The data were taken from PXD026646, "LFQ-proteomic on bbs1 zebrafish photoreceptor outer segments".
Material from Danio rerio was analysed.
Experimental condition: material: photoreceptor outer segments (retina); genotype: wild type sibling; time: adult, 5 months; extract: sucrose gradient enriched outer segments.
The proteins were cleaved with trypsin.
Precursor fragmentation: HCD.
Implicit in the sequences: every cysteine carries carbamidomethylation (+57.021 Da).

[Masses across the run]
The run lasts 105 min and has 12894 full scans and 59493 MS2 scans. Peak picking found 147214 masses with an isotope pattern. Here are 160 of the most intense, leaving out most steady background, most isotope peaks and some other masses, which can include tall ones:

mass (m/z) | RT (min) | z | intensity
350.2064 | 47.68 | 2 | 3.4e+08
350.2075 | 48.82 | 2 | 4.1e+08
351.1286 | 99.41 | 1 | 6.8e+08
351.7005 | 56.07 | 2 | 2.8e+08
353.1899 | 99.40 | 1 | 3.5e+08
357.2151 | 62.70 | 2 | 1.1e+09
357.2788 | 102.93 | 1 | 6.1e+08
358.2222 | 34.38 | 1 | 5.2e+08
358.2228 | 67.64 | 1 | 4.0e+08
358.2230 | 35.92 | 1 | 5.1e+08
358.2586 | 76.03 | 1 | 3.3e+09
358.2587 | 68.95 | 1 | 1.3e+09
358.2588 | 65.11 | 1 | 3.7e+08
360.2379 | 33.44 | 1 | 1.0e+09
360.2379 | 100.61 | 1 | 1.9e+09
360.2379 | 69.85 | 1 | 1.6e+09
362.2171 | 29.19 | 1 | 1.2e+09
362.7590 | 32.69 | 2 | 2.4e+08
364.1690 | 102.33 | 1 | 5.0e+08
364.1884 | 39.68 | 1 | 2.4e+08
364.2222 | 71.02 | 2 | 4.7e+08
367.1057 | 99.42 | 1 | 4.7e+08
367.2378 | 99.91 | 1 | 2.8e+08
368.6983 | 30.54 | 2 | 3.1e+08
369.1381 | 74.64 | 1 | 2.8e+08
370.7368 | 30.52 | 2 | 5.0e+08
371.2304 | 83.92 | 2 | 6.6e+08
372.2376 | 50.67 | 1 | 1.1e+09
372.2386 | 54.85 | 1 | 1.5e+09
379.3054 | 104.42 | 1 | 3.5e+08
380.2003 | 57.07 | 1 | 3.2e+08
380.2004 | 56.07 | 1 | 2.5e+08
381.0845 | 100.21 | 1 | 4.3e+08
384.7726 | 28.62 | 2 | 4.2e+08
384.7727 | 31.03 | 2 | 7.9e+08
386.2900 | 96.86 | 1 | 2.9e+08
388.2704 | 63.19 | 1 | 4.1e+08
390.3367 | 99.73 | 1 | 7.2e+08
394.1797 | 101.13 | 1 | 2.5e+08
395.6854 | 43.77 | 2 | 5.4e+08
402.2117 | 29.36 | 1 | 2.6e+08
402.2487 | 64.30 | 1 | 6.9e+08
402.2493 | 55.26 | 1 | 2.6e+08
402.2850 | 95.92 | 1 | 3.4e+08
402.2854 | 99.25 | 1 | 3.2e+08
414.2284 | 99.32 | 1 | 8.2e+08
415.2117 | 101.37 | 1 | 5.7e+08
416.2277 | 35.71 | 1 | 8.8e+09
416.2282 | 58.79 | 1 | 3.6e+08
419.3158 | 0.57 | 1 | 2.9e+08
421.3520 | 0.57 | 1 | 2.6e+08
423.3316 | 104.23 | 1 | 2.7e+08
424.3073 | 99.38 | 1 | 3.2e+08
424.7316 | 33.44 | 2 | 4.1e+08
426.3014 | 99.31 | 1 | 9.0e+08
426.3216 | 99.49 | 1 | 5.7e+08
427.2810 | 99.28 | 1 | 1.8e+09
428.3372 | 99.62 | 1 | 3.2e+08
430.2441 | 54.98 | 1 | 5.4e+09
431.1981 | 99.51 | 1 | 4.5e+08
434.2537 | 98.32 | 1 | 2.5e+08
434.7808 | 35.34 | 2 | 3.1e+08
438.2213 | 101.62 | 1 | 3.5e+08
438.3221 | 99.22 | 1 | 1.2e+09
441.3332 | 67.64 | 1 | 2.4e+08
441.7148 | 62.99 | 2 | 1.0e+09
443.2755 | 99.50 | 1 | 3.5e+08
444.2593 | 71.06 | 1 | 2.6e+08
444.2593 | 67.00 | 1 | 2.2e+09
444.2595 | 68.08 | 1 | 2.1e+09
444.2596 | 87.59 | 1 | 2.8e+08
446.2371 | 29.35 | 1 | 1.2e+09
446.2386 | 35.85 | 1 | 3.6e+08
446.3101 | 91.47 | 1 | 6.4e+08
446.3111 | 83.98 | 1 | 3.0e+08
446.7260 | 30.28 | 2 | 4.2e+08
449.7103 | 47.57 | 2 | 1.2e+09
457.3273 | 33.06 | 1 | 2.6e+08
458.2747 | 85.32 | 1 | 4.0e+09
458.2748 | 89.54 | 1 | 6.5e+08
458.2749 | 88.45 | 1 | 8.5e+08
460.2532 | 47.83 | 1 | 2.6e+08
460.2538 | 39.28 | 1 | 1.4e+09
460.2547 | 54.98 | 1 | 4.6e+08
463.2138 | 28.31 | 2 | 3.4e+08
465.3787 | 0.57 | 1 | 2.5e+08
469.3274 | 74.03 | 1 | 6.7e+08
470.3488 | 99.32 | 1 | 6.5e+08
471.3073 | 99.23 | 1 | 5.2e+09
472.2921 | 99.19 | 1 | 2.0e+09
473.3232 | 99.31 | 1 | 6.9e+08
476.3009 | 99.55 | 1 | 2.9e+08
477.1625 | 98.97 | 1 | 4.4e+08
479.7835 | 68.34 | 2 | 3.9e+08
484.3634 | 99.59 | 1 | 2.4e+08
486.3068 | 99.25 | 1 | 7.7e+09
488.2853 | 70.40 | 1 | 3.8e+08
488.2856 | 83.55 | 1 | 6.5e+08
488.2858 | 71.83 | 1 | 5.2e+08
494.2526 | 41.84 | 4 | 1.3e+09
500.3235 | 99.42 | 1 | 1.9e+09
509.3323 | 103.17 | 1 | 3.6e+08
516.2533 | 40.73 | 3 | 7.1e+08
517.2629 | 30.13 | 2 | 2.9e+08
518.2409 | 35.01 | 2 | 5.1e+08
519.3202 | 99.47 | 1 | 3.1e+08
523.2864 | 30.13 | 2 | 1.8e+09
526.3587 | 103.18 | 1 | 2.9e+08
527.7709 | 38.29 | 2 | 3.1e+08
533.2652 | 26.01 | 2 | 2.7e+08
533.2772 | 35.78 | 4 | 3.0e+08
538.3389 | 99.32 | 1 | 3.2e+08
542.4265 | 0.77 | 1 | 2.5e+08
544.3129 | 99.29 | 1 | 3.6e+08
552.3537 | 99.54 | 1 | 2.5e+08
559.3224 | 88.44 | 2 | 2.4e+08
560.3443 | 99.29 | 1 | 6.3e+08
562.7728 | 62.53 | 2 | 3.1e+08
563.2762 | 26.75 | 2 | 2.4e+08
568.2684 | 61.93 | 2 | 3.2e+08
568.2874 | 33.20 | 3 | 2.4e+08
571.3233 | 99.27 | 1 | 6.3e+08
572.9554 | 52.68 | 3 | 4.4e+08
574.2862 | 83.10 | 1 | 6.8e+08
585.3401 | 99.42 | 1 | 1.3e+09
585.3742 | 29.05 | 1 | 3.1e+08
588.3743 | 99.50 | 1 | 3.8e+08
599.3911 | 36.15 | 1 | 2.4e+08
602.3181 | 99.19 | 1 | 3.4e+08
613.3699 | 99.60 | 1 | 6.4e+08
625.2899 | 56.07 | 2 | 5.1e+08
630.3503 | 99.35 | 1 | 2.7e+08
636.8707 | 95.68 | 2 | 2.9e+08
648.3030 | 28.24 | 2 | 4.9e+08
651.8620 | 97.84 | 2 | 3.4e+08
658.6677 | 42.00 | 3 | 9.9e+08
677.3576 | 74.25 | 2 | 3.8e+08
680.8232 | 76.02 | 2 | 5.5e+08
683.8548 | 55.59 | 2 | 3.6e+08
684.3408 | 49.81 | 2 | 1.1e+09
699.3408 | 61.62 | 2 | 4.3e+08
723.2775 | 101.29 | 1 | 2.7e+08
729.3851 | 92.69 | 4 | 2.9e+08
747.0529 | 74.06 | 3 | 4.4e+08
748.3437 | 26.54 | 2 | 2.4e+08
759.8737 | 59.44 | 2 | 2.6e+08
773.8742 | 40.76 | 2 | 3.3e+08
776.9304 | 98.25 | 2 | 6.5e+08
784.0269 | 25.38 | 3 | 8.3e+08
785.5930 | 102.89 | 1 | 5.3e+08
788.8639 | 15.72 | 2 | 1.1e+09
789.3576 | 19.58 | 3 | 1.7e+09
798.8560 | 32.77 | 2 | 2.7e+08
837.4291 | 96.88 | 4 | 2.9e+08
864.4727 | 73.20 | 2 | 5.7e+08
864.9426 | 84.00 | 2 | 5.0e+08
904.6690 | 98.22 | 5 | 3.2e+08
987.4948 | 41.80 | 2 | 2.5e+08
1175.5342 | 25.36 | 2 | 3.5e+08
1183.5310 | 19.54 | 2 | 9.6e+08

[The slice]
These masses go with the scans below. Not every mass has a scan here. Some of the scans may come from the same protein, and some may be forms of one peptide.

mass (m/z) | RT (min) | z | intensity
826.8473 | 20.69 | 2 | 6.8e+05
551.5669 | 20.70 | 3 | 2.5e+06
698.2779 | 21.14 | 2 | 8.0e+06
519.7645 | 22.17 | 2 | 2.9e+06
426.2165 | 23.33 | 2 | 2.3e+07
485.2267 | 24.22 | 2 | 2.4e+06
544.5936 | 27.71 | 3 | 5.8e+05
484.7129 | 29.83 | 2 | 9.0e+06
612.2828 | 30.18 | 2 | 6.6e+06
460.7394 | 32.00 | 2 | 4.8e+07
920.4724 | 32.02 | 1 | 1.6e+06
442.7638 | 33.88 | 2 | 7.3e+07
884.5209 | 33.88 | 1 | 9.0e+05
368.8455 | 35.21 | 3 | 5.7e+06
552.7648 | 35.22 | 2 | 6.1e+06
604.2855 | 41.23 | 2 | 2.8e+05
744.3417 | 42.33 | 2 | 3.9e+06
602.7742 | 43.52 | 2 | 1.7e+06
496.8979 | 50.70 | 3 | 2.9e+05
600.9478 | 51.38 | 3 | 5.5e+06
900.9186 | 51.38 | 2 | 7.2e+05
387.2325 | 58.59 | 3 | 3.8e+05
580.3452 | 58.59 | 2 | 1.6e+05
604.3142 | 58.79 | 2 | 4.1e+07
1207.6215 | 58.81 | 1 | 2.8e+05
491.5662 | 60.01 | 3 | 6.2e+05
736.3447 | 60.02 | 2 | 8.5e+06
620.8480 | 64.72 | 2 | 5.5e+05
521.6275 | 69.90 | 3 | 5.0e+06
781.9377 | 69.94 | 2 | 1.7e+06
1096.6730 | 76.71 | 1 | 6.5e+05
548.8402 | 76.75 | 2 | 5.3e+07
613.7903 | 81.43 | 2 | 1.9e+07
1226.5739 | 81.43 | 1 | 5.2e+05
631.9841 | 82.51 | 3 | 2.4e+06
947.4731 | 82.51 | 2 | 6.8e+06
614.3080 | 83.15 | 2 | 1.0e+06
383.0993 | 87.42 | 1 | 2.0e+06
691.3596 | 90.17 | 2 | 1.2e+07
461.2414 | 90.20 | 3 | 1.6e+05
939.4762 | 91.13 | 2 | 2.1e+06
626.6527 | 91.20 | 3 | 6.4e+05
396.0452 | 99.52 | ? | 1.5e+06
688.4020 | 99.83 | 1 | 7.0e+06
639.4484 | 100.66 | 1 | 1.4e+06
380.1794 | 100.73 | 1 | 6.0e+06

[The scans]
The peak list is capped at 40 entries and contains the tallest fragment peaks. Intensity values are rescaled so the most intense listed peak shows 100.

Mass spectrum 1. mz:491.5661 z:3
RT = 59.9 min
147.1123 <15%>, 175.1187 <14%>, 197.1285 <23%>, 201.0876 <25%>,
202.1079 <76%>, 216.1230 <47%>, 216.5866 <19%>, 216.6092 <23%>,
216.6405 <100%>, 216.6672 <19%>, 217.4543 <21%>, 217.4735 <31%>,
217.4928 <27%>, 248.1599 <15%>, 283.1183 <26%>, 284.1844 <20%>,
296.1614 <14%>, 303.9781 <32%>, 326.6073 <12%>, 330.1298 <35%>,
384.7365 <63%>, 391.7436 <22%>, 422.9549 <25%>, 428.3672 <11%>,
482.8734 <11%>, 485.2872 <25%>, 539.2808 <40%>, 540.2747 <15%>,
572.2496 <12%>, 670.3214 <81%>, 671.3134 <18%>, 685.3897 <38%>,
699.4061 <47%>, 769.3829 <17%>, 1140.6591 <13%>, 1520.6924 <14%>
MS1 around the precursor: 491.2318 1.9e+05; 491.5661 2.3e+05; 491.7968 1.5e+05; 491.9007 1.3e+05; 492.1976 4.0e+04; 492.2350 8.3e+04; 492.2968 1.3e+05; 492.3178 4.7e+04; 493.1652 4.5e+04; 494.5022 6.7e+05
Candidate sequences:
1. EIAEEMVMYQTK as its M+1 isotope (99%)
Protein: Phosphodiesterase (pde6c, Q6P4P8)
Interpreted peaks: 147.1123 y1; 248.1599 y2; 296.1614 b3-H2O; 539.2808 y4; 572.2496 b5; 670.3214 y5; 769.3829 y6

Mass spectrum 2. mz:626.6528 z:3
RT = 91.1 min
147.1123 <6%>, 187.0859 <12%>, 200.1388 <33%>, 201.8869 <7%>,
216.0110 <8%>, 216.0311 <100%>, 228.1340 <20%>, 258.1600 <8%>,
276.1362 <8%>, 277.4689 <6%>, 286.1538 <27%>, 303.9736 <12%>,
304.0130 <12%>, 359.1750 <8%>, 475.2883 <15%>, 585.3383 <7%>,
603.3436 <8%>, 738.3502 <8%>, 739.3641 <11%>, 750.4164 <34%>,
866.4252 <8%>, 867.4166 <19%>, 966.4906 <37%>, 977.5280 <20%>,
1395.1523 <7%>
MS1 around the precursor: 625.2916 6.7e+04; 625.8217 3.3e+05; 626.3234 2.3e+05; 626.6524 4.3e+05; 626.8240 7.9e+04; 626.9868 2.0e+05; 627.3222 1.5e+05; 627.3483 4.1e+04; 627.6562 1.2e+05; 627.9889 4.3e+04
Candidate sequences:
1. NLMAEENVNIFQSLQK (90%)
Protein: Phosphodiesterase (pde6c, Q6P4P8)
Interpreted peaks: 147.1123 y1; 200.1388 a2; 228.1340 b2; 359.1750 b3; 475.2883 y4; 585.3383 y5-H2O; 603.3436 y5; 750.4164 y6; 977.5280 y8

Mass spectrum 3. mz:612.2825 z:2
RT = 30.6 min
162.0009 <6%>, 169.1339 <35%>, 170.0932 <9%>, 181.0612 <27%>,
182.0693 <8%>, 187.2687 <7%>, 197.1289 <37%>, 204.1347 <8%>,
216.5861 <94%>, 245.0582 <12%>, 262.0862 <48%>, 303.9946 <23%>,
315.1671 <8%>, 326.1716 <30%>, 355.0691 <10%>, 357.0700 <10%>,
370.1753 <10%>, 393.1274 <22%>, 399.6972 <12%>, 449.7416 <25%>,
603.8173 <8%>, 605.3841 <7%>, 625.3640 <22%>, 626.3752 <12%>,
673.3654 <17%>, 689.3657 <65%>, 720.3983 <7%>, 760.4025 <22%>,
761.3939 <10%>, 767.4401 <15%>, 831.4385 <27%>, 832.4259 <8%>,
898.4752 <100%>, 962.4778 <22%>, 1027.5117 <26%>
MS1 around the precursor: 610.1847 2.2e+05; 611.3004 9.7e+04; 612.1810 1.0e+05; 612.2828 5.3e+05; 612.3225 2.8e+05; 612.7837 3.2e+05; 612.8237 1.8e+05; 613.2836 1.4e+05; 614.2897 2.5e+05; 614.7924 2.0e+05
Candidate sequences:
1. NM[Oxidation]MAAPLM[Oxidation]QGK (99%)
Protein: Phosphodiesterase (pde6c, Q6P4P8)
Interpreted peaks: 204.1347 y2; 245.0582 b2-NH3; 262.0862 b2; 315.1671 y3-NH3; 393.1274 b3; 625.3640 y6-CH4SO; 689.3657 y6; 760.4025 y7; 767.4401 y8-CH4SO; 831.4385 y8; 962.4778 y9

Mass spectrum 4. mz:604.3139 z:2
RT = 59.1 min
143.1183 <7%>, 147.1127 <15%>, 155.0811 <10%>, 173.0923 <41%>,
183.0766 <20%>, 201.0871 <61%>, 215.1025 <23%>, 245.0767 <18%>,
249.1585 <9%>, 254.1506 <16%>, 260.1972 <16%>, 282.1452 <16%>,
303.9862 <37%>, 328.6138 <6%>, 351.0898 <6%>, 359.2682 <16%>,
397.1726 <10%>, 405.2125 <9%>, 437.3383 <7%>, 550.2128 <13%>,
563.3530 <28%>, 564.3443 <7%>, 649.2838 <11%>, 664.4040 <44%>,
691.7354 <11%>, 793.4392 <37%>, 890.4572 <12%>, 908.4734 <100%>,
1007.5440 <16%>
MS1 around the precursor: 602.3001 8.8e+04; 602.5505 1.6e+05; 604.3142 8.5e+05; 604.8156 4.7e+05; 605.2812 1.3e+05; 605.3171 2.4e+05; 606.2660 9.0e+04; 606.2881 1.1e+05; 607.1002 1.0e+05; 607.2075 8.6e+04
Candidate sequences:
1. EAVDETGFVIK (99%)
Protein: Phosphodiesterase (pde6c, Q6P4P8)
Interpreted peaks: 147.1127 y1; 173.0923 a2; 183.0766 b2-H2O; 201.0871 b2; 215.1025 int(VD); 245.0767 int(DE); 260.1972 y2; 282.1452 b3-H2O; 359.2682 y3; 397.1726 b4-H2O; 405.2125 int(TGFV); 563.3530 y5; 664.4040 y6; 793.4392 y7; 890.4572 y8-H2O; 908.4734 y8; 1007.5440 y9

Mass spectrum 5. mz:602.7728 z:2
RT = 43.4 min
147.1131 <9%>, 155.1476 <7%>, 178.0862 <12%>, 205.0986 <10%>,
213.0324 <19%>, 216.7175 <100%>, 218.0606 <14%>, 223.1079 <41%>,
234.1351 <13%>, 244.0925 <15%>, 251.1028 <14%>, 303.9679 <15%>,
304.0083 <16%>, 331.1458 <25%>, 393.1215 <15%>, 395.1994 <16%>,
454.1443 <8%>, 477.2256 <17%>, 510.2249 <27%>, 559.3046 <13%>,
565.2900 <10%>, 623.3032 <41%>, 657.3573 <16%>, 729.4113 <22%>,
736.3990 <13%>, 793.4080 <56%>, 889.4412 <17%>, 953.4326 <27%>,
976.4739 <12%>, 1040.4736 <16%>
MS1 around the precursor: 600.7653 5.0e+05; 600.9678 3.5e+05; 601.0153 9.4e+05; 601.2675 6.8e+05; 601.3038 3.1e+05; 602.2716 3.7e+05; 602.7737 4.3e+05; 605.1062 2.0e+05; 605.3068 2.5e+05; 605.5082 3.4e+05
Candidate sequences:
1. YSCGLLDM[Oxidation]TK as its M+1 isotope (99%)
Protein: Phosphodiesterase (pde6c, Q6P4P8)
Interpreted peaks: 147.1131 y1; 218.0606 int(CG); 223.1079 a2; 251.1028 b2; 331.1458 int(CGL); 393.1215 b3-H2O; 395.1994 y3; 477.2256 y8^2; 510.2249 y4; 559.3046 y5-CH4SO; 623.3032 y5; 729.4113 y7-CH4SO; 736.3990 y6; 793.4080 y7; 889.4412 y8-CH4SO; 953.4326 y8; 976.4739 y9-CH4SO; 1040.4736 y9

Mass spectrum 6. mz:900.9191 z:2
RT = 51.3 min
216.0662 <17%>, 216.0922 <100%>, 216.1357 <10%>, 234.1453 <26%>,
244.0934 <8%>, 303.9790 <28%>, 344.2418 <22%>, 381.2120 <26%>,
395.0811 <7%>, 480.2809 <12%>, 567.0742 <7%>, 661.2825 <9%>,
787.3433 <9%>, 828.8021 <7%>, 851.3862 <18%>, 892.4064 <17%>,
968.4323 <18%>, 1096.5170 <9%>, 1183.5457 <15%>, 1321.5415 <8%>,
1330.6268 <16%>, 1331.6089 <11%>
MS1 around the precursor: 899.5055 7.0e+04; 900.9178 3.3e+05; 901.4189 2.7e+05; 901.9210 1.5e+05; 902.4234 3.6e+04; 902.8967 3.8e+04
Candidate sequences:
1. VGANEFSKEDEDVFSK (99%)
Protein: Phosphodiesterase (pde6c, Q6P4P8)
Interpreted peaks: 216.1357 y2-H2O; 234.1453 y2; 244.0934 int(NE); 381.2120 y3; 480.2809 y4; 661.2825 b12^2; 787.3433 y13^2; 851.3862 y15^2; 892.4064 parent-NH3^2; 968.4323 y8; 1096.5170 y9; 1183.5457 y10; 1321.5415 b12; 1330.6268 y11

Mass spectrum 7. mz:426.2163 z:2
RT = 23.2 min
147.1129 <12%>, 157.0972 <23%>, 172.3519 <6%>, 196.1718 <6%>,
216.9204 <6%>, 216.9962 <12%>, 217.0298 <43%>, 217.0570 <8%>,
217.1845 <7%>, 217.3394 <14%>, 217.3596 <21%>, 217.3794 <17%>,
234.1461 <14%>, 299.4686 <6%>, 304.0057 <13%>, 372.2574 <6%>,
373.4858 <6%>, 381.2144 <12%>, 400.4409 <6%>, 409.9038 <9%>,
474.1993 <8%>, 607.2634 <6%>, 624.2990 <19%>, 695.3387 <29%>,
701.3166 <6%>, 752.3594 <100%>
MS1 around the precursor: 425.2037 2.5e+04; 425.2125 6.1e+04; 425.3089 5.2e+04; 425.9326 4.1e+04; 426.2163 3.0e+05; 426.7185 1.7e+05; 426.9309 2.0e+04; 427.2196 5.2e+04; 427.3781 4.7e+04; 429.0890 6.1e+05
Compared with scan 6, this peptide measures about 949.41 Da lighter. The peaks in common include that scan's y2 and y3. Moved by the same mass: scan 6's y9 to 147.1129 (y1 here).
Candidate sequences:
1. VGANEFSK (99%)
Protein: Phosphodiesterase (pde6c, Q6P4P8)
Interpreted peaks: 147.1129 y1; 157.0972 b2; 234.1461 y2; 381.2144 y3; 624.2990 y5; 695.3387 y6; 752.3594 y7

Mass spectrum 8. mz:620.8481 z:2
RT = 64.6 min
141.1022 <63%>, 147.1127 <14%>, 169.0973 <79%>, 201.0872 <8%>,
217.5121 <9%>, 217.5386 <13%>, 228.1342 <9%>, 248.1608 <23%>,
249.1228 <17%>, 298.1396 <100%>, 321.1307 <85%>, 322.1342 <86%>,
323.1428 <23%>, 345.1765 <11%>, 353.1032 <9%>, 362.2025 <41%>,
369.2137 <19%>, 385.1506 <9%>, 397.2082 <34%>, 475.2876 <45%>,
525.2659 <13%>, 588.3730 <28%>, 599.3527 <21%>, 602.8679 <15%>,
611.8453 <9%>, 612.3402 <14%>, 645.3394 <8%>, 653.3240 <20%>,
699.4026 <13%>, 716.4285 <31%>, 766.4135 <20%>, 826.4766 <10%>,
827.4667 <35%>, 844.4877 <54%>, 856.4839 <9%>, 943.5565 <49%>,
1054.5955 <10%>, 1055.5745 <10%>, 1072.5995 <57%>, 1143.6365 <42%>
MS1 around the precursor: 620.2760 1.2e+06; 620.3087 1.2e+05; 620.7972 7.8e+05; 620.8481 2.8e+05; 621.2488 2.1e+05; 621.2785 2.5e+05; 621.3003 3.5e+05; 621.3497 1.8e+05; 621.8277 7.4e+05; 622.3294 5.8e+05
Candidate sequences:
1. PAEVQQILNTK (99%)
Protein: Phosphodiesterase (pde6c, Q6P4P8)
Interpreted peaks: 141.1022 a2; 147.1127 y1; 169.0973 b2; 201.0872 int(AE); 228.1342 int(VQ); 248.1608 y2; 298.1396 b3; 345.1765 y3-NH3; 362.2025 y3; 369.2137 a4; 397.2082 b4; 475.2876 y4; 525.2659 b5; 588.3730 y5; 611.8453 parent-H2O^2; 612.3402 parent-NH3^2; 653.3240 b6; 699.4026 y6-NH3; 716.4285 y6; 766.4135 b7; 826.4766 y7-H2O; 827.4667 y7-NH3; 844.4877 y7; 943.5565 y8; 1054.5955 y9-H2O; 1055.5745 y9-NH3; 1072.5995 y9; 1143.6365 y10

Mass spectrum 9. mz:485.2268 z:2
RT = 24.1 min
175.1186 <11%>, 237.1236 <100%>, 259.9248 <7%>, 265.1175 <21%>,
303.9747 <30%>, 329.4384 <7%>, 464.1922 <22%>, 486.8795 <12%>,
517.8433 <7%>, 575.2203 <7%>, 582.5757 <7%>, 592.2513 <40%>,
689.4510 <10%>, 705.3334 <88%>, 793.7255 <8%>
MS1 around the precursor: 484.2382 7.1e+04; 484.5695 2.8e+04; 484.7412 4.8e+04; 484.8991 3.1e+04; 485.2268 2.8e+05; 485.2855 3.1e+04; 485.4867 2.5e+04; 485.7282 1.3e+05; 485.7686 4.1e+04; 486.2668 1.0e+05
Candidate sequences:
1. TYLQCER (98%)
Protein: Phosphodiesterase (pde6c, Q6P4P8)
Interpreted peaks: 175.1186 y1; 237.1236 a2; 265.1175 b2; 464.1922 y3; 575.2203 y4-NH3; 592.2513 y4; 705.3334 y5

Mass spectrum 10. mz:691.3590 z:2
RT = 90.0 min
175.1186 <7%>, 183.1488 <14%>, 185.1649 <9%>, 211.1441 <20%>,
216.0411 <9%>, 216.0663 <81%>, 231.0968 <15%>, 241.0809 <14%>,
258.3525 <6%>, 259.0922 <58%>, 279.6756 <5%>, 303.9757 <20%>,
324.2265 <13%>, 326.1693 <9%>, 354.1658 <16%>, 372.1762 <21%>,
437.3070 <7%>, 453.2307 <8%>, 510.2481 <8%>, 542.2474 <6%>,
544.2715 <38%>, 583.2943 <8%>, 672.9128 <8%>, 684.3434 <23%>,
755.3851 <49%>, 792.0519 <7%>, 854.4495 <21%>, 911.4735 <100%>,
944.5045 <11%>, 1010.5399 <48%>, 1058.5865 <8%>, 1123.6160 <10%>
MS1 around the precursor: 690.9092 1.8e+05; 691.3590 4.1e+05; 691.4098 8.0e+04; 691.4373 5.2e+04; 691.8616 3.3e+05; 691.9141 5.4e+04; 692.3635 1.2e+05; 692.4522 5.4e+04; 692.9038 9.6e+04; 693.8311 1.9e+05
Candidate sequences:
1. EEIVGVATFFNR (99%)
Protein: Phosphodiesterase (pde6c, Q6P4P8)
Interpreted peaks: 175.1186 y1; 231.0968 a2; 241.0809 b2-H2O; 259.0922 b2; 354.1658 b3-H2O; 372.1762 b3; 453.2307 b4-H2O; 510.2481 b5-H2O; 583.2943 y4; 684.3434 y5; 755.3851 y6; 854.4495 y7; 911.4735 y8; 1010.5399 y9; 1123.6160 y10

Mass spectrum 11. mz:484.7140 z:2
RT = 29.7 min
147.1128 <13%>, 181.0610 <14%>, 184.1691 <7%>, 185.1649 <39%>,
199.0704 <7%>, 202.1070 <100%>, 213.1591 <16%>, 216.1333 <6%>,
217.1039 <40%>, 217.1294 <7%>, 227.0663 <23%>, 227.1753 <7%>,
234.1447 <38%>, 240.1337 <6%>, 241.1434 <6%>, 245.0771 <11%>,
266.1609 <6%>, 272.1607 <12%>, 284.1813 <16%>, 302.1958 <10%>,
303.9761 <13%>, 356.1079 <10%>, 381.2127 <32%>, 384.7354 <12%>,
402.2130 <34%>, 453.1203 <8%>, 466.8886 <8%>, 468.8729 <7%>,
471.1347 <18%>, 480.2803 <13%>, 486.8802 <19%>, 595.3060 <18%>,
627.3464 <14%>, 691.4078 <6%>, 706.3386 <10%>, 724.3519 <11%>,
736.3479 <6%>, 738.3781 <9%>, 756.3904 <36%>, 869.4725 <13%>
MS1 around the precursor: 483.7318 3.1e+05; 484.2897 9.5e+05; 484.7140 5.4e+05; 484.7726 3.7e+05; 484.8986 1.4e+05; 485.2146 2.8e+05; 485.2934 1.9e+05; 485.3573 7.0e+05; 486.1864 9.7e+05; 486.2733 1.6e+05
Relative to scan 6, the neutral mass is about 832.41 Da lighter. Shared peaks include that scan's y2, y3 and y4.
Candidate sequences:
1. EDEDVFSK (99%)
Protein: Phosphodiesterase (pde6c, Q6P4P8)
Interpreted peaks: 147.1128 y1; 216.1333 y2-H2O; 227.0663 b2-H2O; 234.1447 y2; 245.0771 b2; 356.1079 b3-H2O; 381.2127 y3; 471.1347 b4-H2O; 480.2803 y4; 595.3060 y5; 706.3386 y6-H2O; 724.3519 y6

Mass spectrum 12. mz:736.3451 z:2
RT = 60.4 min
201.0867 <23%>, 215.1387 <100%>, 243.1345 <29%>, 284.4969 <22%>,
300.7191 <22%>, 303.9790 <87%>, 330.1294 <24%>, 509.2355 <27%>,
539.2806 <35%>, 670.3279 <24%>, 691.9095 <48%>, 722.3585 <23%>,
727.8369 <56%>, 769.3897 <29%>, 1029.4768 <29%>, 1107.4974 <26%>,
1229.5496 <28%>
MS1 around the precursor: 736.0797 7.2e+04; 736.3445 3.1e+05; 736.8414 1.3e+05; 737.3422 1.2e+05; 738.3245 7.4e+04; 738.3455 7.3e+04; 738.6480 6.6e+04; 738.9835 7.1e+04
Candidate sequences:
1. EIAEEMVMYQTK (90%)
Protein: Phosphodiesterase (pde6c, Q6P4P8)
Interpreted peaks: 201.0867 int(AE); 215.1387 a2; 243.1345 b2; 330.1294 int(AEE); 539.2806 y4; 670.3279 y5; 727.8369 parent-NH3^2; 769.3897 y6; 1029.4768 y8; 1229.5496 y10

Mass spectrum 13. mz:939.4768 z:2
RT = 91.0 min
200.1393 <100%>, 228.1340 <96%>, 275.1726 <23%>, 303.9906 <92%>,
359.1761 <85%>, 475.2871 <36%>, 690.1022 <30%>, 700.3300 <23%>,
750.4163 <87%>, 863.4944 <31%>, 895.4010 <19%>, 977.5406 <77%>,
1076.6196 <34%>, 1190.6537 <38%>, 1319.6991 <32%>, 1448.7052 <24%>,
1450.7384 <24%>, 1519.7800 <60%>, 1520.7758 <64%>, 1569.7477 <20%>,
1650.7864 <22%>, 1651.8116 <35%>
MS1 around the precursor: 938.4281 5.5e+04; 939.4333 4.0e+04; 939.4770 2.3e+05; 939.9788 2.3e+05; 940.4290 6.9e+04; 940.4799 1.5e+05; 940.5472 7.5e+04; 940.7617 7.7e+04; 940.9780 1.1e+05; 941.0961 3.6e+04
Same neutral mass as scan 2, in a different charge state and at about the same time. Recurring here: that scan's b2, b3, y4, y6 and y8.
Candidate sequences:
1. NLMAEENVNIFQSLQK (99%)
Protein: Phosphodiesterase (pde6c, Q6P4P8)
Interpreted peaks: 200.1393 a2; 228.1340 b2; 275.1726 y2; 359.1761 b3; 475.2871 y4; 750.4163 y6; 863.4944 y7; 977.5406 y8; 1076.6196 y9; 1190.6537 y10; 1319.6991 y11; 1519.7800 y13; 1520.7758 y13+i

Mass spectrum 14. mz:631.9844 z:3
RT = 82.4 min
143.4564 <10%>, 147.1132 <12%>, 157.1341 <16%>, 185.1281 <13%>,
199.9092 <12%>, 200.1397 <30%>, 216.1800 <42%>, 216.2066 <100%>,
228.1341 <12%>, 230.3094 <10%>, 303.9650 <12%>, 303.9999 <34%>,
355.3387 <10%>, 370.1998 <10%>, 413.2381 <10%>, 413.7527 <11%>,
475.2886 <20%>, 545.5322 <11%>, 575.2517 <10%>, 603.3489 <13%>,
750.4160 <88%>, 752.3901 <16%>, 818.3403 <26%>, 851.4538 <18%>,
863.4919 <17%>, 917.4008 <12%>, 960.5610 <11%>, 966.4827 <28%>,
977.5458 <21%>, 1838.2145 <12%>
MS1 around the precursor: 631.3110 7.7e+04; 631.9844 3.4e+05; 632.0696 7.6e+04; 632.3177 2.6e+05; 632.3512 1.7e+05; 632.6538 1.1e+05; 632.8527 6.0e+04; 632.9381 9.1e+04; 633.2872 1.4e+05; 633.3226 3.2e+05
Against scan 13, the neutral mass is about 15.99 Da heavier. Shared peaks include scan 13's b2, y4, y6, y7 and y8.
Candidate sequences:
1. NLM[Oxidation]AEENVNIFQSLQK (99%)
Protein: Phosphodiesterase (pde6c, Q6P4P8)
Interpreted peaks: 147.1132 y1; 200.1397 a2; 228.1341 b2; 475.2886 y4; 575.2517 b5; 603.3489 y5; 750.4160 y6; 818.3403 b7; 863.4919 y7; 917.4008 b8; 977.5458 y8

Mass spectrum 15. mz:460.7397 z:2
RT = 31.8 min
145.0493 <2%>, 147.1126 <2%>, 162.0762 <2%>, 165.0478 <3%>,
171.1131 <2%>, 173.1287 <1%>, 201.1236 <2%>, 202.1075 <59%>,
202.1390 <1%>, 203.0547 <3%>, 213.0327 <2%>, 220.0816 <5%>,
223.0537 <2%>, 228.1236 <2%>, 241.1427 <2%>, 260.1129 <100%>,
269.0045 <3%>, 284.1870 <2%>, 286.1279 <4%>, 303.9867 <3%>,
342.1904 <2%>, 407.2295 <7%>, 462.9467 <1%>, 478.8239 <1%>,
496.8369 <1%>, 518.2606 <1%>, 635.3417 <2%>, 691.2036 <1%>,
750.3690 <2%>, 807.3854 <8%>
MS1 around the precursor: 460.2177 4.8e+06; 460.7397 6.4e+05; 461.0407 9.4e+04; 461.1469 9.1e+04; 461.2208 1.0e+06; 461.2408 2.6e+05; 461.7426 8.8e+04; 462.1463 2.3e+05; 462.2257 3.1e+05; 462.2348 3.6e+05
Candidate sequences:
1. LGDVEPYK (90%)
Protein: Phosphodiesterase (pde6c, Q6P4P8)
Interpreted peaks: 147.1126 y1; 171.1131 b2; 407.2295 y3; 518.2606 y4-H2O; 635.3417 y5; 750.3690 y6; 807.3854 y7

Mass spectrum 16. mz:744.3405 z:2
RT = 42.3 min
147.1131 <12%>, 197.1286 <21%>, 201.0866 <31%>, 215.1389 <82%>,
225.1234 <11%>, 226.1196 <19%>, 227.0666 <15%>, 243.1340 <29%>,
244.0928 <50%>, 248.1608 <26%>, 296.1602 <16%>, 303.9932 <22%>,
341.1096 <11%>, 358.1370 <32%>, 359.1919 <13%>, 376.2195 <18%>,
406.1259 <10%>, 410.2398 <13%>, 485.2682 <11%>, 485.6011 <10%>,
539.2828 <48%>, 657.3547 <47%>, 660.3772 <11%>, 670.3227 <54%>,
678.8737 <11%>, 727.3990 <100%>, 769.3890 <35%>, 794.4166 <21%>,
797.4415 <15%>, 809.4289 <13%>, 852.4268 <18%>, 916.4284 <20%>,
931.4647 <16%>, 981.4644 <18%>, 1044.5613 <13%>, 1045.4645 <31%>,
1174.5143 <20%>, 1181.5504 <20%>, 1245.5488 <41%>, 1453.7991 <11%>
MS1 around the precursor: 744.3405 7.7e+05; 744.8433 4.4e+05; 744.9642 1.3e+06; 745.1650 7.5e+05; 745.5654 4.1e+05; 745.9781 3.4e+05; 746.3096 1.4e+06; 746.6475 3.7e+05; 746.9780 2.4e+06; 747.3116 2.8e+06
Compared with scan 12, the neutral mass is about 15.99 Da heavier. Shared peaks include scan 12's b2, y4, y5 and y6. Shifted by that mass: that scan's y8 to 1045.4645, y10 to 1245.5488.
Candidate sequences:
1. EIAEEM[Oxidation]VMYQTK (99%)
Protein: Phosphodiesterase (pde6c, Q6P4P8)
Interpreted peaks: 147.1131 y1; 201.0866 int(AE); 215.1389 a2; 225.1234 b2-H2O; 243.1340 b2; 248.1608 y2; 296.1602 b3-H2O; 359.1919 y3-NH3; 376.2195 y3; 406.1259 int(EEM[Oxidation]); 539.2828 y4; 670.3227 y5; 769.3890 y6; 852.4268 y7-CH4SO; 916.4284 y7; 1045.4645 y8; 1174.5143 y9; 1181.5504 y10-CH4SO; 1245.5488 y10

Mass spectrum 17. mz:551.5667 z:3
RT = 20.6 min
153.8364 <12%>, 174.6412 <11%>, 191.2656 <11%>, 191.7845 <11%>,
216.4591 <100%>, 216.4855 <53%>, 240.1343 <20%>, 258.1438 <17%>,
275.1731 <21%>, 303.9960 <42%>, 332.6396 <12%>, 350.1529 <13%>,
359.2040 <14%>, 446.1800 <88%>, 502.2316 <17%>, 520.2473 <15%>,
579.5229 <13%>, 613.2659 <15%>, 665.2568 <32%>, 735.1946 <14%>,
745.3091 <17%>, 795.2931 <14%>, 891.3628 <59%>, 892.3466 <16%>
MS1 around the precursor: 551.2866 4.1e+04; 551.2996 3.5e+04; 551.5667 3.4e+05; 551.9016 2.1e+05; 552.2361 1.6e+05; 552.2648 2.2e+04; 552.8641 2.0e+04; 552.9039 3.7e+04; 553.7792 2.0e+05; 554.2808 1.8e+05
Candidate sequences:
1. EKFDQNPEDCDQK (90%)
Protein: Phosphodiesterase (pde6c, Q6P4P8)
Interpreted peaks: 240.1343 b2-H2O; 258.1438 b2; 275.1731 y2; 446.1800 y7^2; 502.2316 b4-H2O; 520.2473 b4; 665.2568 y5; 745.3091 b6-NH3; 891.3628 y7

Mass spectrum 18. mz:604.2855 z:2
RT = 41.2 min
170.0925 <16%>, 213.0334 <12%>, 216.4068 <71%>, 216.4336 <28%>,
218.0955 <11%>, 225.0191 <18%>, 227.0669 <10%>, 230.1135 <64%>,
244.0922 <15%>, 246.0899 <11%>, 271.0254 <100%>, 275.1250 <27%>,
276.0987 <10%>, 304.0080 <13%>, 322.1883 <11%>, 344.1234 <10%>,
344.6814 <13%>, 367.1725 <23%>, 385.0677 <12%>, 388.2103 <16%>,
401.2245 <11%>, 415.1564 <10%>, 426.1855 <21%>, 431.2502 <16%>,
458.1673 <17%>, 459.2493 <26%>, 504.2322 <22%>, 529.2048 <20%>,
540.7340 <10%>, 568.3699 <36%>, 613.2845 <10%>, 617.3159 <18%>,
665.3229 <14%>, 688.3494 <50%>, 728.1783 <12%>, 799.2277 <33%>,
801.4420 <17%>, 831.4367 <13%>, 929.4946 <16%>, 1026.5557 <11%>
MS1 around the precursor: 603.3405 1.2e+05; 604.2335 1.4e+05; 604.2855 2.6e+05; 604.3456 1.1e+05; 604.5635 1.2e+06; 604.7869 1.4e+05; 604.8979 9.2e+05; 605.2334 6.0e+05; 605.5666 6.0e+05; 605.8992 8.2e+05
Candidate sequences:
1. NMMAAPLM[Oxidation]QGK (60%)
2. another sequence or form (40%)
Protein: Phosphodiesterase (pde6c, Q6P4P8), if the peptide is right
Interpreted peaks: 218.0955 a2; 246.0899 b2; 831.4367 y8

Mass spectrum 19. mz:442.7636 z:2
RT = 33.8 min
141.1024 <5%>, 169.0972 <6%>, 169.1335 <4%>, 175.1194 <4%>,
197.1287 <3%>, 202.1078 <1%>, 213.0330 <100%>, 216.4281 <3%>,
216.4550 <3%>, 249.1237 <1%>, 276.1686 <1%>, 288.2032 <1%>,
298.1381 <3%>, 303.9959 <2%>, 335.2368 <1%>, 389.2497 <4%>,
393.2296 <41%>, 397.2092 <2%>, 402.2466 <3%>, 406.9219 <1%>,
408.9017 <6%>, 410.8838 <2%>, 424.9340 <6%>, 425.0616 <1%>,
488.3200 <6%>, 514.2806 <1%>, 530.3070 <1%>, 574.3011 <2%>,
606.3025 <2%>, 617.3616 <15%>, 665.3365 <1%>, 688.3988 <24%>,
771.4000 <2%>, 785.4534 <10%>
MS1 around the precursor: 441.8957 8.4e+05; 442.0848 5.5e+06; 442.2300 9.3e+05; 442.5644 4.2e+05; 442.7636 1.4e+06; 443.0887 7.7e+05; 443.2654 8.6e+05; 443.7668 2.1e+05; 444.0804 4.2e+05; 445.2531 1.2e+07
Candidate sequences:
1. VPAEVLTR (99%)
Protein: Phosphodiesterase (pde6c, Q6P4P8)
Interpreted peaks: 141.1024 int(PA-CO); 169.0972 int(PA); 169.1335 a2; 175.1194 y1; 197.1287 b2; 276.1686 y2; 298.1381 int(PAE); 389.2497 y3; 393.2296 y7^2; 397.2092 b4; 488.3200 y4; 617.3616 y5; 688.3988 y6; 785.4534 y7

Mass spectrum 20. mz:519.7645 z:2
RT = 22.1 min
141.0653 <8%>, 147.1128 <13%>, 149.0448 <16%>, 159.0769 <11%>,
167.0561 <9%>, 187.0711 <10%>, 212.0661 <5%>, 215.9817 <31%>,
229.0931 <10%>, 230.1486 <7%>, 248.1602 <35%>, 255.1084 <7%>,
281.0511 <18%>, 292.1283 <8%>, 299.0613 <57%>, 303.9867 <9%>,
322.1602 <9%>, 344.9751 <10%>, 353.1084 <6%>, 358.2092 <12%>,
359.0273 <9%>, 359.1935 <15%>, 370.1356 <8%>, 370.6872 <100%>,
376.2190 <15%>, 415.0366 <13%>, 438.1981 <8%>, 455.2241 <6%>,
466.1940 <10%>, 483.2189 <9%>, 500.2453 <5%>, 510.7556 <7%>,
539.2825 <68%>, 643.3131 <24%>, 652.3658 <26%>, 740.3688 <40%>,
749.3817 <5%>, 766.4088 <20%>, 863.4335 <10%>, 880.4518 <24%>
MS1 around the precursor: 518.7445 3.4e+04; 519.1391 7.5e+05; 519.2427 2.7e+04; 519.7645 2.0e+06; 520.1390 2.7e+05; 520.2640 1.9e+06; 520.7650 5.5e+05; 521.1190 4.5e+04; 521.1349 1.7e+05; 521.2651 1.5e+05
Candidate sequences:
1. GTNNLYQTK (99%)
Protein: Phosphodiesterase (pde6c, Q6P4P8)
Interpreted peaks: 141.0653 b2-H2O; 147.1128 y1; 159.0769 b2; 229.0931 int(NN); 230.1486 y2-H2O; 248.1602 y2; 255.1084 b3-H2O; 292.1283 int(YQ); 358.2092 y3-H2O; 359.1935 y3-NH3; 370.1356 b4-NH3; 376.2190 y3; 483.2189 b5-NH3; 500.2453 b5; 510.7556 parent-H2O^2; 539.2825 y4; 652.3658 y5; 749.3817 y6-NH3; 766.4088 y6; 863.4335 y7-NH3; 880.4518 y7

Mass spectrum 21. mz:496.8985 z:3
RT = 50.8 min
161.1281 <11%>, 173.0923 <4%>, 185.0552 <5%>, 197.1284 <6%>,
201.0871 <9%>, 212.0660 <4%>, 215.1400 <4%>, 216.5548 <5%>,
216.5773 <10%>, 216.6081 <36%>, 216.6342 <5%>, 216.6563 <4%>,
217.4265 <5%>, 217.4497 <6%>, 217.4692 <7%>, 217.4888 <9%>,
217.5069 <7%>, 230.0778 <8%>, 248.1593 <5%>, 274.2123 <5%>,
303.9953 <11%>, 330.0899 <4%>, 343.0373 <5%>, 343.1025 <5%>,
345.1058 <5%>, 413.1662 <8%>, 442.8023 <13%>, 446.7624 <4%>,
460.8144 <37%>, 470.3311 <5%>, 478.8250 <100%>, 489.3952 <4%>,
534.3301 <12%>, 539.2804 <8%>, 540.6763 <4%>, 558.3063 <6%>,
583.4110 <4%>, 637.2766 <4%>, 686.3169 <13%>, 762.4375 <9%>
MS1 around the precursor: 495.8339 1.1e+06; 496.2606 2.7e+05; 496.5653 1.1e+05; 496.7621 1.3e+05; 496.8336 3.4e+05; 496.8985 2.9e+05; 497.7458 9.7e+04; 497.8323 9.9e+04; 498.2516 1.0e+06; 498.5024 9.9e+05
Candidate sequences:
1. EIAEEMVM[Oxidation]YQTK as its M+1 isotope (50%)
2. another sequence or form (50%)
Protein: Phosphodiesterase (pde6c, Q6P4P8), if the peptide is right
Interpreted peaks: 215.1400 a2; 248.1593 y2; 539.2804 y4; 686.3169 y5

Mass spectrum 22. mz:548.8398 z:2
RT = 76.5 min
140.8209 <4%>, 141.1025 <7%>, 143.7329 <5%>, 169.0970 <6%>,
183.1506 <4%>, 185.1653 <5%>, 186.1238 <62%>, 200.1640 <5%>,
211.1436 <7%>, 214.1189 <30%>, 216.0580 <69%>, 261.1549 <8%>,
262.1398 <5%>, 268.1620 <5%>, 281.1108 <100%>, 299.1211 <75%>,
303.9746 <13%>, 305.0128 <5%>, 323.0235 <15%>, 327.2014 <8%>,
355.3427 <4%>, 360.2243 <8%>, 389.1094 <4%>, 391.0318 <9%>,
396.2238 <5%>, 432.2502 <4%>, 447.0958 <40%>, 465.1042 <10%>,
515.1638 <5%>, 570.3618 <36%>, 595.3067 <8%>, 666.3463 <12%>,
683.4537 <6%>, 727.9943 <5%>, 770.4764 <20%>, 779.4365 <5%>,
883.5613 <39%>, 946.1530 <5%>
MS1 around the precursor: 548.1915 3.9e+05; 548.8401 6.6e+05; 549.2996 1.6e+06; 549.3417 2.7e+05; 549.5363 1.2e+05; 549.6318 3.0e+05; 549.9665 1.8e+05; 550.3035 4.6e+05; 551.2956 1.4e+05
Candidate sequences:
1. NVLSLPIVNK (99%)
Protein: Phosphodiesterase (pde6c, Q6P4P8)
Interpreted peaks: 186.1238 a2; 214.1189 b2; 261.1549 y2; 327.2014 b3; 360.2243 y3; 396.2238 b4-H2O; 570.3618 y5; 770.4764 y7; 883.5613 y8

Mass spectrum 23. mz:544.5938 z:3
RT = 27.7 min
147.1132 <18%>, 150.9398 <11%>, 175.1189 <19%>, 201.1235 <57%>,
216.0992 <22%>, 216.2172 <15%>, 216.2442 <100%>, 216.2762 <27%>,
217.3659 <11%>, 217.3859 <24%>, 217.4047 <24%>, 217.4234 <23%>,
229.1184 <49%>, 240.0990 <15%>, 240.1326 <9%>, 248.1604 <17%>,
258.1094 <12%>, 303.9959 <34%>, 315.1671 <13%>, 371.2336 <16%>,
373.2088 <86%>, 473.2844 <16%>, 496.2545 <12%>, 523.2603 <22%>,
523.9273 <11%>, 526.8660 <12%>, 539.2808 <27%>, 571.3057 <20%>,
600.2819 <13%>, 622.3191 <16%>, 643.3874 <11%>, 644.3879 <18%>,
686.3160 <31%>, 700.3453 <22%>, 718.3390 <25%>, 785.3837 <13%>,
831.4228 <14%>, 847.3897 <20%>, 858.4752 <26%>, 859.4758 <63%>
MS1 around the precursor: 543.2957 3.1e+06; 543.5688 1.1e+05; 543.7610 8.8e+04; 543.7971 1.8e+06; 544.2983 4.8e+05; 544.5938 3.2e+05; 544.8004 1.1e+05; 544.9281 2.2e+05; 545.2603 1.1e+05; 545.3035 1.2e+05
Against scan 16, this peptide measures about 144.09 Da heavier. The peaks in common include that scan's y1, y2 and y4.
Candidate sequences:
1. KEIAEEM[Oxidation]VM[Oxidation]YQTK (99%)
Protein: Phosphodiesterase (pde6c, Q6P4P8)
Interpreted peaks: 147.1132 y1; 240.1326 b2-H2O; 248.1604 y2; 371.2336 b3; 523.2603 parent-CH4SO^3; 539.2808 y4; 571.3057 b5; 622.3191 y5-CH4SO; 686.3160 y5; 700.3453 b6; 785.3837 y6; 847.3897 b7

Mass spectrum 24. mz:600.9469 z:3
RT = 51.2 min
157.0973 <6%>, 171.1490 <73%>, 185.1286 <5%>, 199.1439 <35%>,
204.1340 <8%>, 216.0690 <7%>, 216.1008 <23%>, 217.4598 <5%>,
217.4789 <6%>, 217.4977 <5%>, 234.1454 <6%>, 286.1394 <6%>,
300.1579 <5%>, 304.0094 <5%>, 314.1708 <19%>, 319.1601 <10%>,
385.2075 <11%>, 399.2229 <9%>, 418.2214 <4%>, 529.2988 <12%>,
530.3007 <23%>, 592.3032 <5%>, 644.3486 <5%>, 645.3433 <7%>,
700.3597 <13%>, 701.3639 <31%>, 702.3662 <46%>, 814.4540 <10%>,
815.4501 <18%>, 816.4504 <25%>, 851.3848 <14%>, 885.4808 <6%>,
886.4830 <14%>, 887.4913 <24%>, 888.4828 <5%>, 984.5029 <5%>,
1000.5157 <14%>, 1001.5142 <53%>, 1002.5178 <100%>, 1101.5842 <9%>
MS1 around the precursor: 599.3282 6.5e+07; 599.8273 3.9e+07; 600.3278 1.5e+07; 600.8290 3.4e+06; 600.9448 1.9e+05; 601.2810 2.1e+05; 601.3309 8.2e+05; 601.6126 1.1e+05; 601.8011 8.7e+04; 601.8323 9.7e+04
Candidate sequences:
1. VGANEFSKEDEDVFSK (60%)
2. another sequence or form (40%)
Protein: Phosphodiesterase (pde6c, Q6P4P8), if the peptide is right
Interpreted peaks: 157.0973 b2; 234.1454 y2; 851.3848 y15^2

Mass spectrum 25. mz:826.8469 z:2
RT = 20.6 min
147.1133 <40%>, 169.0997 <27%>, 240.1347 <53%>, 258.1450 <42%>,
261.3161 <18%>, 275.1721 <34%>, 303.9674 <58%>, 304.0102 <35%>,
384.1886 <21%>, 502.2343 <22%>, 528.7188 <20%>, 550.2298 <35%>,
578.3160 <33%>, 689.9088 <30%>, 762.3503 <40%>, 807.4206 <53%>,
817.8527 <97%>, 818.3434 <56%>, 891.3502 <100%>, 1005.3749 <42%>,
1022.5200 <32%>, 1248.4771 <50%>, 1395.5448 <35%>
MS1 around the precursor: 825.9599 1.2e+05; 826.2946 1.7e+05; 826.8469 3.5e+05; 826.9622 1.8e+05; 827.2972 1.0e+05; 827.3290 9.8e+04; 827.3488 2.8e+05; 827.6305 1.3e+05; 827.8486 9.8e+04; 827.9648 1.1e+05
The same neutral mass as scan 17, at another charge and at about the same time. Shared peaks include that scan's b2, y2 and y7.
Candidate sequences:
1. EKFDQNPEDCDQK (99%)
Protein: Phosphodiesterase (pde6c, Q6P4P8)
Interpreted peaks: 147.1133 y1; 240.1347 b2-H2O; 258.1450 b2; 275.1721 y2; 502.2343 b4-H2O; 550.2298 y4; 762.3503 b6; 817.8527 parent-H2O^2; 818.3434 parent-NH3^2; 891.3502 y7; 1248.4771 y10; 1395.5448 y11

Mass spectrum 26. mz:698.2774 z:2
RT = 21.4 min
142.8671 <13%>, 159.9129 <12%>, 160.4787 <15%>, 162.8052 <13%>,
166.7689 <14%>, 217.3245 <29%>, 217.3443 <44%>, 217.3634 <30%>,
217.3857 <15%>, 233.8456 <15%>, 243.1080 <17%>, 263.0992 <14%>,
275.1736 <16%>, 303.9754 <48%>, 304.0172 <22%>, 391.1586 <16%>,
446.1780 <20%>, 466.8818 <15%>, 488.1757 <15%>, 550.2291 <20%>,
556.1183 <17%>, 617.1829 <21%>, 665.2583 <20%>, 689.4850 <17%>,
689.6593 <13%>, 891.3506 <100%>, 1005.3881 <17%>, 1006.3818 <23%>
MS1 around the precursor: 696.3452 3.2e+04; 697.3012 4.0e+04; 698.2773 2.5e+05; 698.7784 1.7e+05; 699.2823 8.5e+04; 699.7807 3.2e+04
Compared with scan 17, the neutral mass is about 257.14 Da lighter. Recurring here: that scan's y2, y5, y7 and y7^2.
Candidate sequences:
1. FDQNPEDCDQK (99%)
Protein: Phosphodiesterase (pde6c, Q6P4P8)
Interpreted peaks: 263.0992 b2; 275.1736 y2; 391.1586 b3; 446.1780 y7^2; 488.1757 b4-NH3; 550.2291 y4; 617.1829 int(PEDCD); 665.2583 y5; 891.3506 y7; 1005.3881 y8

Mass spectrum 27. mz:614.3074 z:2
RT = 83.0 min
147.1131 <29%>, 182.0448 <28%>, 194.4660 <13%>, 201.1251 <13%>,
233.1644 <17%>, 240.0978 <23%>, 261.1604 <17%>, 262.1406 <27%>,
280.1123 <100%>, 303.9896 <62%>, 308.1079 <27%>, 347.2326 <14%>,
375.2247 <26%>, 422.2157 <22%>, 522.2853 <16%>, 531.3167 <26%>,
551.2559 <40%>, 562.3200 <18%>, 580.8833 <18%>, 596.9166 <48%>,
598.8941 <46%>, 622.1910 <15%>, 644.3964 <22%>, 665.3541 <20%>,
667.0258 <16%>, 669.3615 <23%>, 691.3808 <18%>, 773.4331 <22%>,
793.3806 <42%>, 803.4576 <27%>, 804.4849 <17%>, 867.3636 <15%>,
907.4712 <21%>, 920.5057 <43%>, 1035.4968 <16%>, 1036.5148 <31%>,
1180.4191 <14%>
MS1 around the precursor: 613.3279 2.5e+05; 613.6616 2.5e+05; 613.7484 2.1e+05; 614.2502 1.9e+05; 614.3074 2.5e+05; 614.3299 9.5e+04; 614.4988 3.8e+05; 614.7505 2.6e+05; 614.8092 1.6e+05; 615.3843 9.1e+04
Candidate sequences:
1. CFFELGVVEK (99%)
Protein: Phosphodiesterase (pde6c, Q6P4P8)
Interpreted peaks: 147.1131 y1; 280.1123 a2; 308.1079 b2; 375.2247 y3; 531.3167 y5; 644.3964 y6; 773.4331 y7; 920.5057 y8

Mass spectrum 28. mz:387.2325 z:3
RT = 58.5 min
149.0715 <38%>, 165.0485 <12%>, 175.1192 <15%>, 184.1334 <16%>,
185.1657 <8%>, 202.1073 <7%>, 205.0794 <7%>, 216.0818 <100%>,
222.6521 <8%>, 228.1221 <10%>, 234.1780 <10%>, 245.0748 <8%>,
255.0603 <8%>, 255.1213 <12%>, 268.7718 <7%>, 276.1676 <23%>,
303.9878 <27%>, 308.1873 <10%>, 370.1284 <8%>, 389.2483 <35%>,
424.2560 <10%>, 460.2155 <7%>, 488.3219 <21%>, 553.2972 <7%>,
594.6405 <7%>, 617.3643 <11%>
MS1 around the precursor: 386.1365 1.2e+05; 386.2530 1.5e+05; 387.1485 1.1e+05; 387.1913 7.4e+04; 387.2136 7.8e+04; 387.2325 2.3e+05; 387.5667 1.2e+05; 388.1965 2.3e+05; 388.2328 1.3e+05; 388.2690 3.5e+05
Compared with scan 19, the neutral mass is about 275.16 Da heavier. Shared peaks include scan 19's y1, y3, y4 and y5.
Candidate sequences:
1. FKVPAEVLTR (99%)
Protein: Phosphodiesterase (pde6c, Q6P4P8)
Interpreted peaks: 175.1192 y1; 276.1676 b2; 389.2483 y3; 488.3219 y4; 617.3643 y5

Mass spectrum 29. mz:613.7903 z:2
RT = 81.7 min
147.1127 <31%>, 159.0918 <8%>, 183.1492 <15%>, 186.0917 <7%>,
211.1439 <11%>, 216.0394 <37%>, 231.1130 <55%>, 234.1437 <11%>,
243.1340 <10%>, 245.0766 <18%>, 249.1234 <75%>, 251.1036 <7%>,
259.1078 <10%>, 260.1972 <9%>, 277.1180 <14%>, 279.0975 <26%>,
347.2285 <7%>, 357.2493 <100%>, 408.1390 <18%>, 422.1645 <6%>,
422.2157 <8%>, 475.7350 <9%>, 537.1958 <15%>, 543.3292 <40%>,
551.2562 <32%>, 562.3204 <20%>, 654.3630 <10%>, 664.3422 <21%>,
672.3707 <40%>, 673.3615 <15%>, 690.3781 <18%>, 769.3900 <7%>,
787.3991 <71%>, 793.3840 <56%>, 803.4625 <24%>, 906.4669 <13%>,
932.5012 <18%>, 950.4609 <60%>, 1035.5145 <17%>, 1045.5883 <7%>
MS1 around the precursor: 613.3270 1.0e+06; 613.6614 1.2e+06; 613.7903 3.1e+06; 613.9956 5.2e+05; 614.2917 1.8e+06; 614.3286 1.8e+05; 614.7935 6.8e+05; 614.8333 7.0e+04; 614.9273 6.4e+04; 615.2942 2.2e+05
Candidate sequences:
1. EFYDEWPIK (99%)
Protein: Phosphodiesterase (pde6c, Q6P4P8)
Interpreted peaks: 147.1127 y1; 159.0918 immonium W; 183.1492 int(PI-CO); 211.1439 int(PI); 245.0766 int(DE); 249.1234 a2; 251.1036 int(YD-CO); 259.1078 b2-H2O; 260.1972 y2; 277.1180 b2; 279.0975 int(YD); 357.2493 y3; 408.1390 int(YDE); 475.7350 y7^2; 537.1958 b4-H2O; 543.3292 y4; 654.3630 y5-H2O; 672.3707 y5; 769.3900 y6-H2O; 787.3991 y6; 950.4609 y7

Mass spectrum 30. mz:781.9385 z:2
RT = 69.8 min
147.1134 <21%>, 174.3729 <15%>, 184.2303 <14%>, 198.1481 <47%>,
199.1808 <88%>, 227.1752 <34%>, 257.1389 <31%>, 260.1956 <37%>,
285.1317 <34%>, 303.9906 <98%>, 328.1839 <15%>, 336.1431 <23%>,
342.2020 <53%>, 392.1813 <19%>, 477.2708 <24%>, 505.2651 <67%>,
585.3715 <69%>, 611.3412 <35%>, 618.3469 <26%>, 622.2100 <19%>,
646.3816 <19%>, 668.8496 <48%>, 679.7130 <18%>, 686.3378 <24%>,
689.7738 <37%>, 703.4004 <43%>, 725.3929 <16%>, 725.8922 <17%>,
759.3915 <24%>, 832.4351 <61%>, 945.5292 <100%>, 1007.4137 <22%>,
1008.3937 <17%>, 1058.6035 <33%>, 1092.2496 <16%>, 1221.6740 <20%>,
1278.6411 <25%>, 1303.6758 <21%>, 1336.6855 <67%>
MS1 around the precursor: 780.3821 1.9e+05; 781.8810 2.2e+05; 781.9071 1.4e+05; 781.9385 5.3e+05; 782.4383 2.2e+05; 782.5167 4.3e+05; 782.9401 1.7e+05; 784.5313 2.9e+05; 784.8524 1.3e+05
Candidate sequences:
1. IIDYLLEGKEEIK (99%)
Protein: Phosphodiesterase (pde6c, Q6P4P8)
Interpreted peaks: 147.1134 y1; 199.1808 a2; 227.1752 b2; 260.1956 y2; 342.2020 b3; 392.1813 int(IDY); 477.2708 a4; 505.2651 b4; 611.3412 y10^2; 618.3469 b5; 646.3816 y5; 668.8496 y11^2; 703.4004 y6; 725.3929 y12^2; 725.8922 y12^2+i; 832.4351 y7; 945.5292 y8; 1058.6035 y9; 1221.6740 y10; 1303.6758 b11; 1336.6855 y11

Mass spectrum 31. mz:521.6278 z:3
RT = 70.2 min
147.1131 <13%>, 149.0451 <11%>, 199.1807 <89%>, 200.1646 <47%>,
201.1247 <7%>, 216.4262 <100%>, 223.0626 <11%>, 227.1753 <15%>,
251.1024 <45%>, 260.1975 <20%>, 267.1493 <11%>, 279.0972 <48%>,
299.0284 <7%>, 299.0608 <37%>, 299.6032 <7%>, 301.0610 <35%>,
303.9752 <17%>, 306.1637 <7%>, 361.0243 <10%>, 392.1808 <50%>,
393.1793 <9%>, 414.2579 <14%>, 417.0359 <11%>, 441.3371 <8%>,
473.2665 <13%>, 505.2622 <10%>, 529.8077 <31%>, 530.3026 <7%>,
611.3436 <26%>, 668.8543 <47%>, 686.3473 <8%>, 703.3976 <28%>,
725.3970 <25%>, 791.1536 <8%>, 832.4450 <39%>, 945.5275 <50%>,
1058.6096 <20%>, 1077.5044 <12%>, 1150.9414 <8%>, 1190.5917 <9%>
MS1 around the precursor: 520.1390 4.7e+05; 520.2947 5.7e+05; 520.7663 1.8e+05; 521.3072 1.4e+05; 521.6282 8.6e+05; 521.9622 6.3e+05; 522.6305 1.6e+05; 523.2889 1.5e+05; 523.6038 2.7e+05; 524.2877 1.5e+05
The same neutral mass as scan 30, at another charge and at about the same time. The peaks in common include scan 30's y2, y6, y7, y8, y9, y10^2, y11^2 and y12^2.
Candidate sequences:
1. IIDYLLEGKEEIK (99%)
Protein: Phosphodiesterase (pde6c, Q6P4P8)
Interpreted peaks: 147.1131 y1; 199.1807 a2; 227.1753 b2; 251.1024 int(DY-CO); 260.1975 y2; 279.0972 int(DY); 392.1808 int(IDY); 473.2665 y8^2; 505.2622 b4; 529.8077 y9^2; 611.3436 y10^2; 668.8543 y11^2; 703.3976 y6; 725.3970 y12^2; 832.4450 y7; 945.5275 y8; 1058.6096 y9

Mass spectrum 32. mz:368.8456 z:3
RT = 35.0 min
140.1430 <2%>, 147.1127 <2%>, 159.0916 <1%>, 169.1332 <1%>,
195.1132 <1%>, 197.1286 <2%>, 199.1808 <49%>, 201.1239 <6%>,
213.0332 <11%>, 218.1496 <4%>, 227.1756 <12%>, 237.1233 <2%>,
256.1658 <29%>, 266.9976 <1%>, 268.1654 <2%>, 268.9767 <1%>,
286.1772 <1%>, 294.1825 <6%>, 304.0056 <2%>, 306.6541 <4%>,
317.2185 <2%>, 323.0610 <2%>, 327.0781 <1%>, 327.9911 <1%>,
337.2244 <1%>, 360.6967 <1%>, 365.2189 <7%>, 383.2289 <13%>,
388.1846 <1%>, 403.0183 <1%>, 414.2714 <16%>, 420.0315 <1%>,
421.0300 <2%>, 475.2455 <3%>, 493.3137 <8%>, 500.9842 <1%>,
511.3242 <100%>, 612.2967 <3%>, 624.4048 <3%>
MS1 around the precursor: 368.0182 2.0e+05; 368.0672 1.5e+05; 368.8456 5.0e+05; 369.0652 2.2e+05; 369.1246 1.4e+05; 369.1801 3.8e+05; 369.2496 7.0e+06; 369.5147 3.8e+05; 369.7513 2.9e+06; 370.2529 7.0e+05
Candidate sequences:
1. DITYHNWR (90%)
Protein: Phosphodiesterase (pde6c, Q6P4P8)
Interpreted peaks: 159.0916 immonium W; 201.1239 a2; 306.6541 y4^2; 388.1846 y5^2; 475.2455 y3; 612.2967 y4

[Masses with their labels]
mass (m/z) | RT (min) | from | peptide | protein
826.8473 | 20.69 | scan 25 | EKFDQNPEDCDQK | pde6c
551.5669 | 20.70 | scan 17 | EKFDQNPEDCDQK | pde6c
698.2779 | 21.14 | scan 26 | FDQNPEDCDQK | pde6c
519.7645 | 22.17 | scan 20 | GTNNLYQTK | pde6c
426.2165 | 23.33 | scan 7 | VGANEFSK | pde6c
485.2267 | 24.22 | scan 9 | TYLQCER | pde6c
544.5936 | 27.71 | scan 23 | KEIAEEM[Oxidation]VM[Oxidation]YQTK | pde6c
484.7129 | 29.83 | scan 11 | EDEDVFSK | pde6c
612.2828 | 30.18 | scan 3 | NM[Oxidation]MAAPLM[Oxidation]QGK | pde6c
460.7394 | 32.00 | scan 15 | LGDVEPYK | pde6c
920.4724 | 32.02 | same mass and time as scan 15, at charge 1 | LGDVEPYK | pde6c
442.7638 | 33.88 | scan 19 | VPAEVLTR | pde6c
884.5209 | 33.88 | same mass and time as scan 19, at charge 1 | VPAEVLTR | pde6c
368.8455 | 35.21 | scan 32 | DITYHNWR | pde6c
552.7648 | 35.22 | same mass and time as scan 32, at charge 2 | DITYHNWR | pde6c
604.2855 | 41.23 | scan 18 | NMMAAPLM[Oxidation]QGK (uncertain) | pde6c, if the peptide is right
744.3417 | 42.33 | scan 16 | EIAEEM[Oxidation]VMYQTK | pde6c
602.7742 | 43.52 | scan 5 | YSCGLLDM[Oxidation]TK as its M+1 isotope | pde6c
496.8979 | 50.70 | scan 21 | EIAEEMVM[Oxidation]YQTK as its M+1 isotope (uncertain) | pde6c, if the peptide is right
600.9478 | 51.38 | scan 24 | VGANEFSKEDEDVFSK (uncertain) | pde6c, if the peptide is right
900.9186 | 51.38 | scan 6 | VGANEFSKEDEDVFSK | pde6c
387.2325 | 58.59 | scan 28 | FKVPAEVLTR | pde6c
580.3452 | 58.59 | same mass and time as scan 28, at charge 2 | FKVPAEVLTR | pde6c
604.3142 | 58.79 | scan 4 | EAVDETGFVIK | pde6c
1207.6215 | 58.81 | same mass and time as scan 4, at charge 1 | EAVDETGFVIK | pde6c
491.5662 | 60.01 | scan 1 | EIAEEMVMYQTK as its M+1 isotope | pde6c
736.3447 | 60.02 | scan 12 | EIAEEMVMYQTK | pde6c
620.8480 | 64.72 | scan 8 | PAEVQQILNTK | pde6c
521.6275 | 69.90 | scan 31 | IIDYLLEGKEEIK | pde6c
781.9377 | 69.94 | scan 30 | IIDYLLEGKEEIK | pde6c
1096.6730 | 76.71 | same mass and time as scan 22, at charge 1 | NVLSLPIVNK | pde6c
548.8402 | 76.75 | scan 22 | NVLSLPIVNK | pde6c
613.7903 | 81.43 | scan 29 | EFYDEWPIK | pde6c
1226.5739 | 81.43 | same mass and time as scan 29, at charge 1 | EFYDEWPIK | pde6c
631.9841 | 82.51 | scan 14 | NLM[Oxidation]AEENVNIFQSLQK | pde6c
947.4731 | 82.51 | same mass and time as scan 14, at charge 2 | NLM[Oxidation]AEENVNIFQSLQK | pde6c
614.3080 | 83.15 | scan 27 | CFFELGVVEK | pde6c
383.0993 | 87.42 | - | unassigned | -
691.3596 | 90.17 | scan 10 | EEIVGVATFFNR | pde6c
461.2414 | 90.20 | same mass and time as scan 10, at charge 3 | EEIVGVATFFNR | pde6c
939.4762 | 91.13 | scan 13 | NLMAEENVNIFQSLQK | pde6c
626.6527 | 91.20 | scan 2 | NLMAEENVNIFQSLQK | pde6c
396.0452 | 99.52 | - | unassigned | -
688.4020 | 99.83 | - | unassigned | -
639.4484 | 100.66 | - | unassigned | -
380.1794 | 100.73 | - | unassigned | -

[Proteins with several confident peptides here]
- Scans 1, 2, 3, 4, 5, 6, 7, 8, 9, 10, 11, 12, 13, 14, 15, 16, 17, 19, 20, 22, 23, 25, 26, 27, 28, 29, 30, 31 and 32: 23 peptides of Phosphodiesterase (pde6c, Q6P4P8). These scans cover residues 174-184, 196-211, 266-282, 285-301, 316-328, 371-391, 393-404, 445-457, 460-483, 523-542, 553-560, 603-611 and 635-650 of its 852 residues. Scans 18, 21 and 24 may belong here too.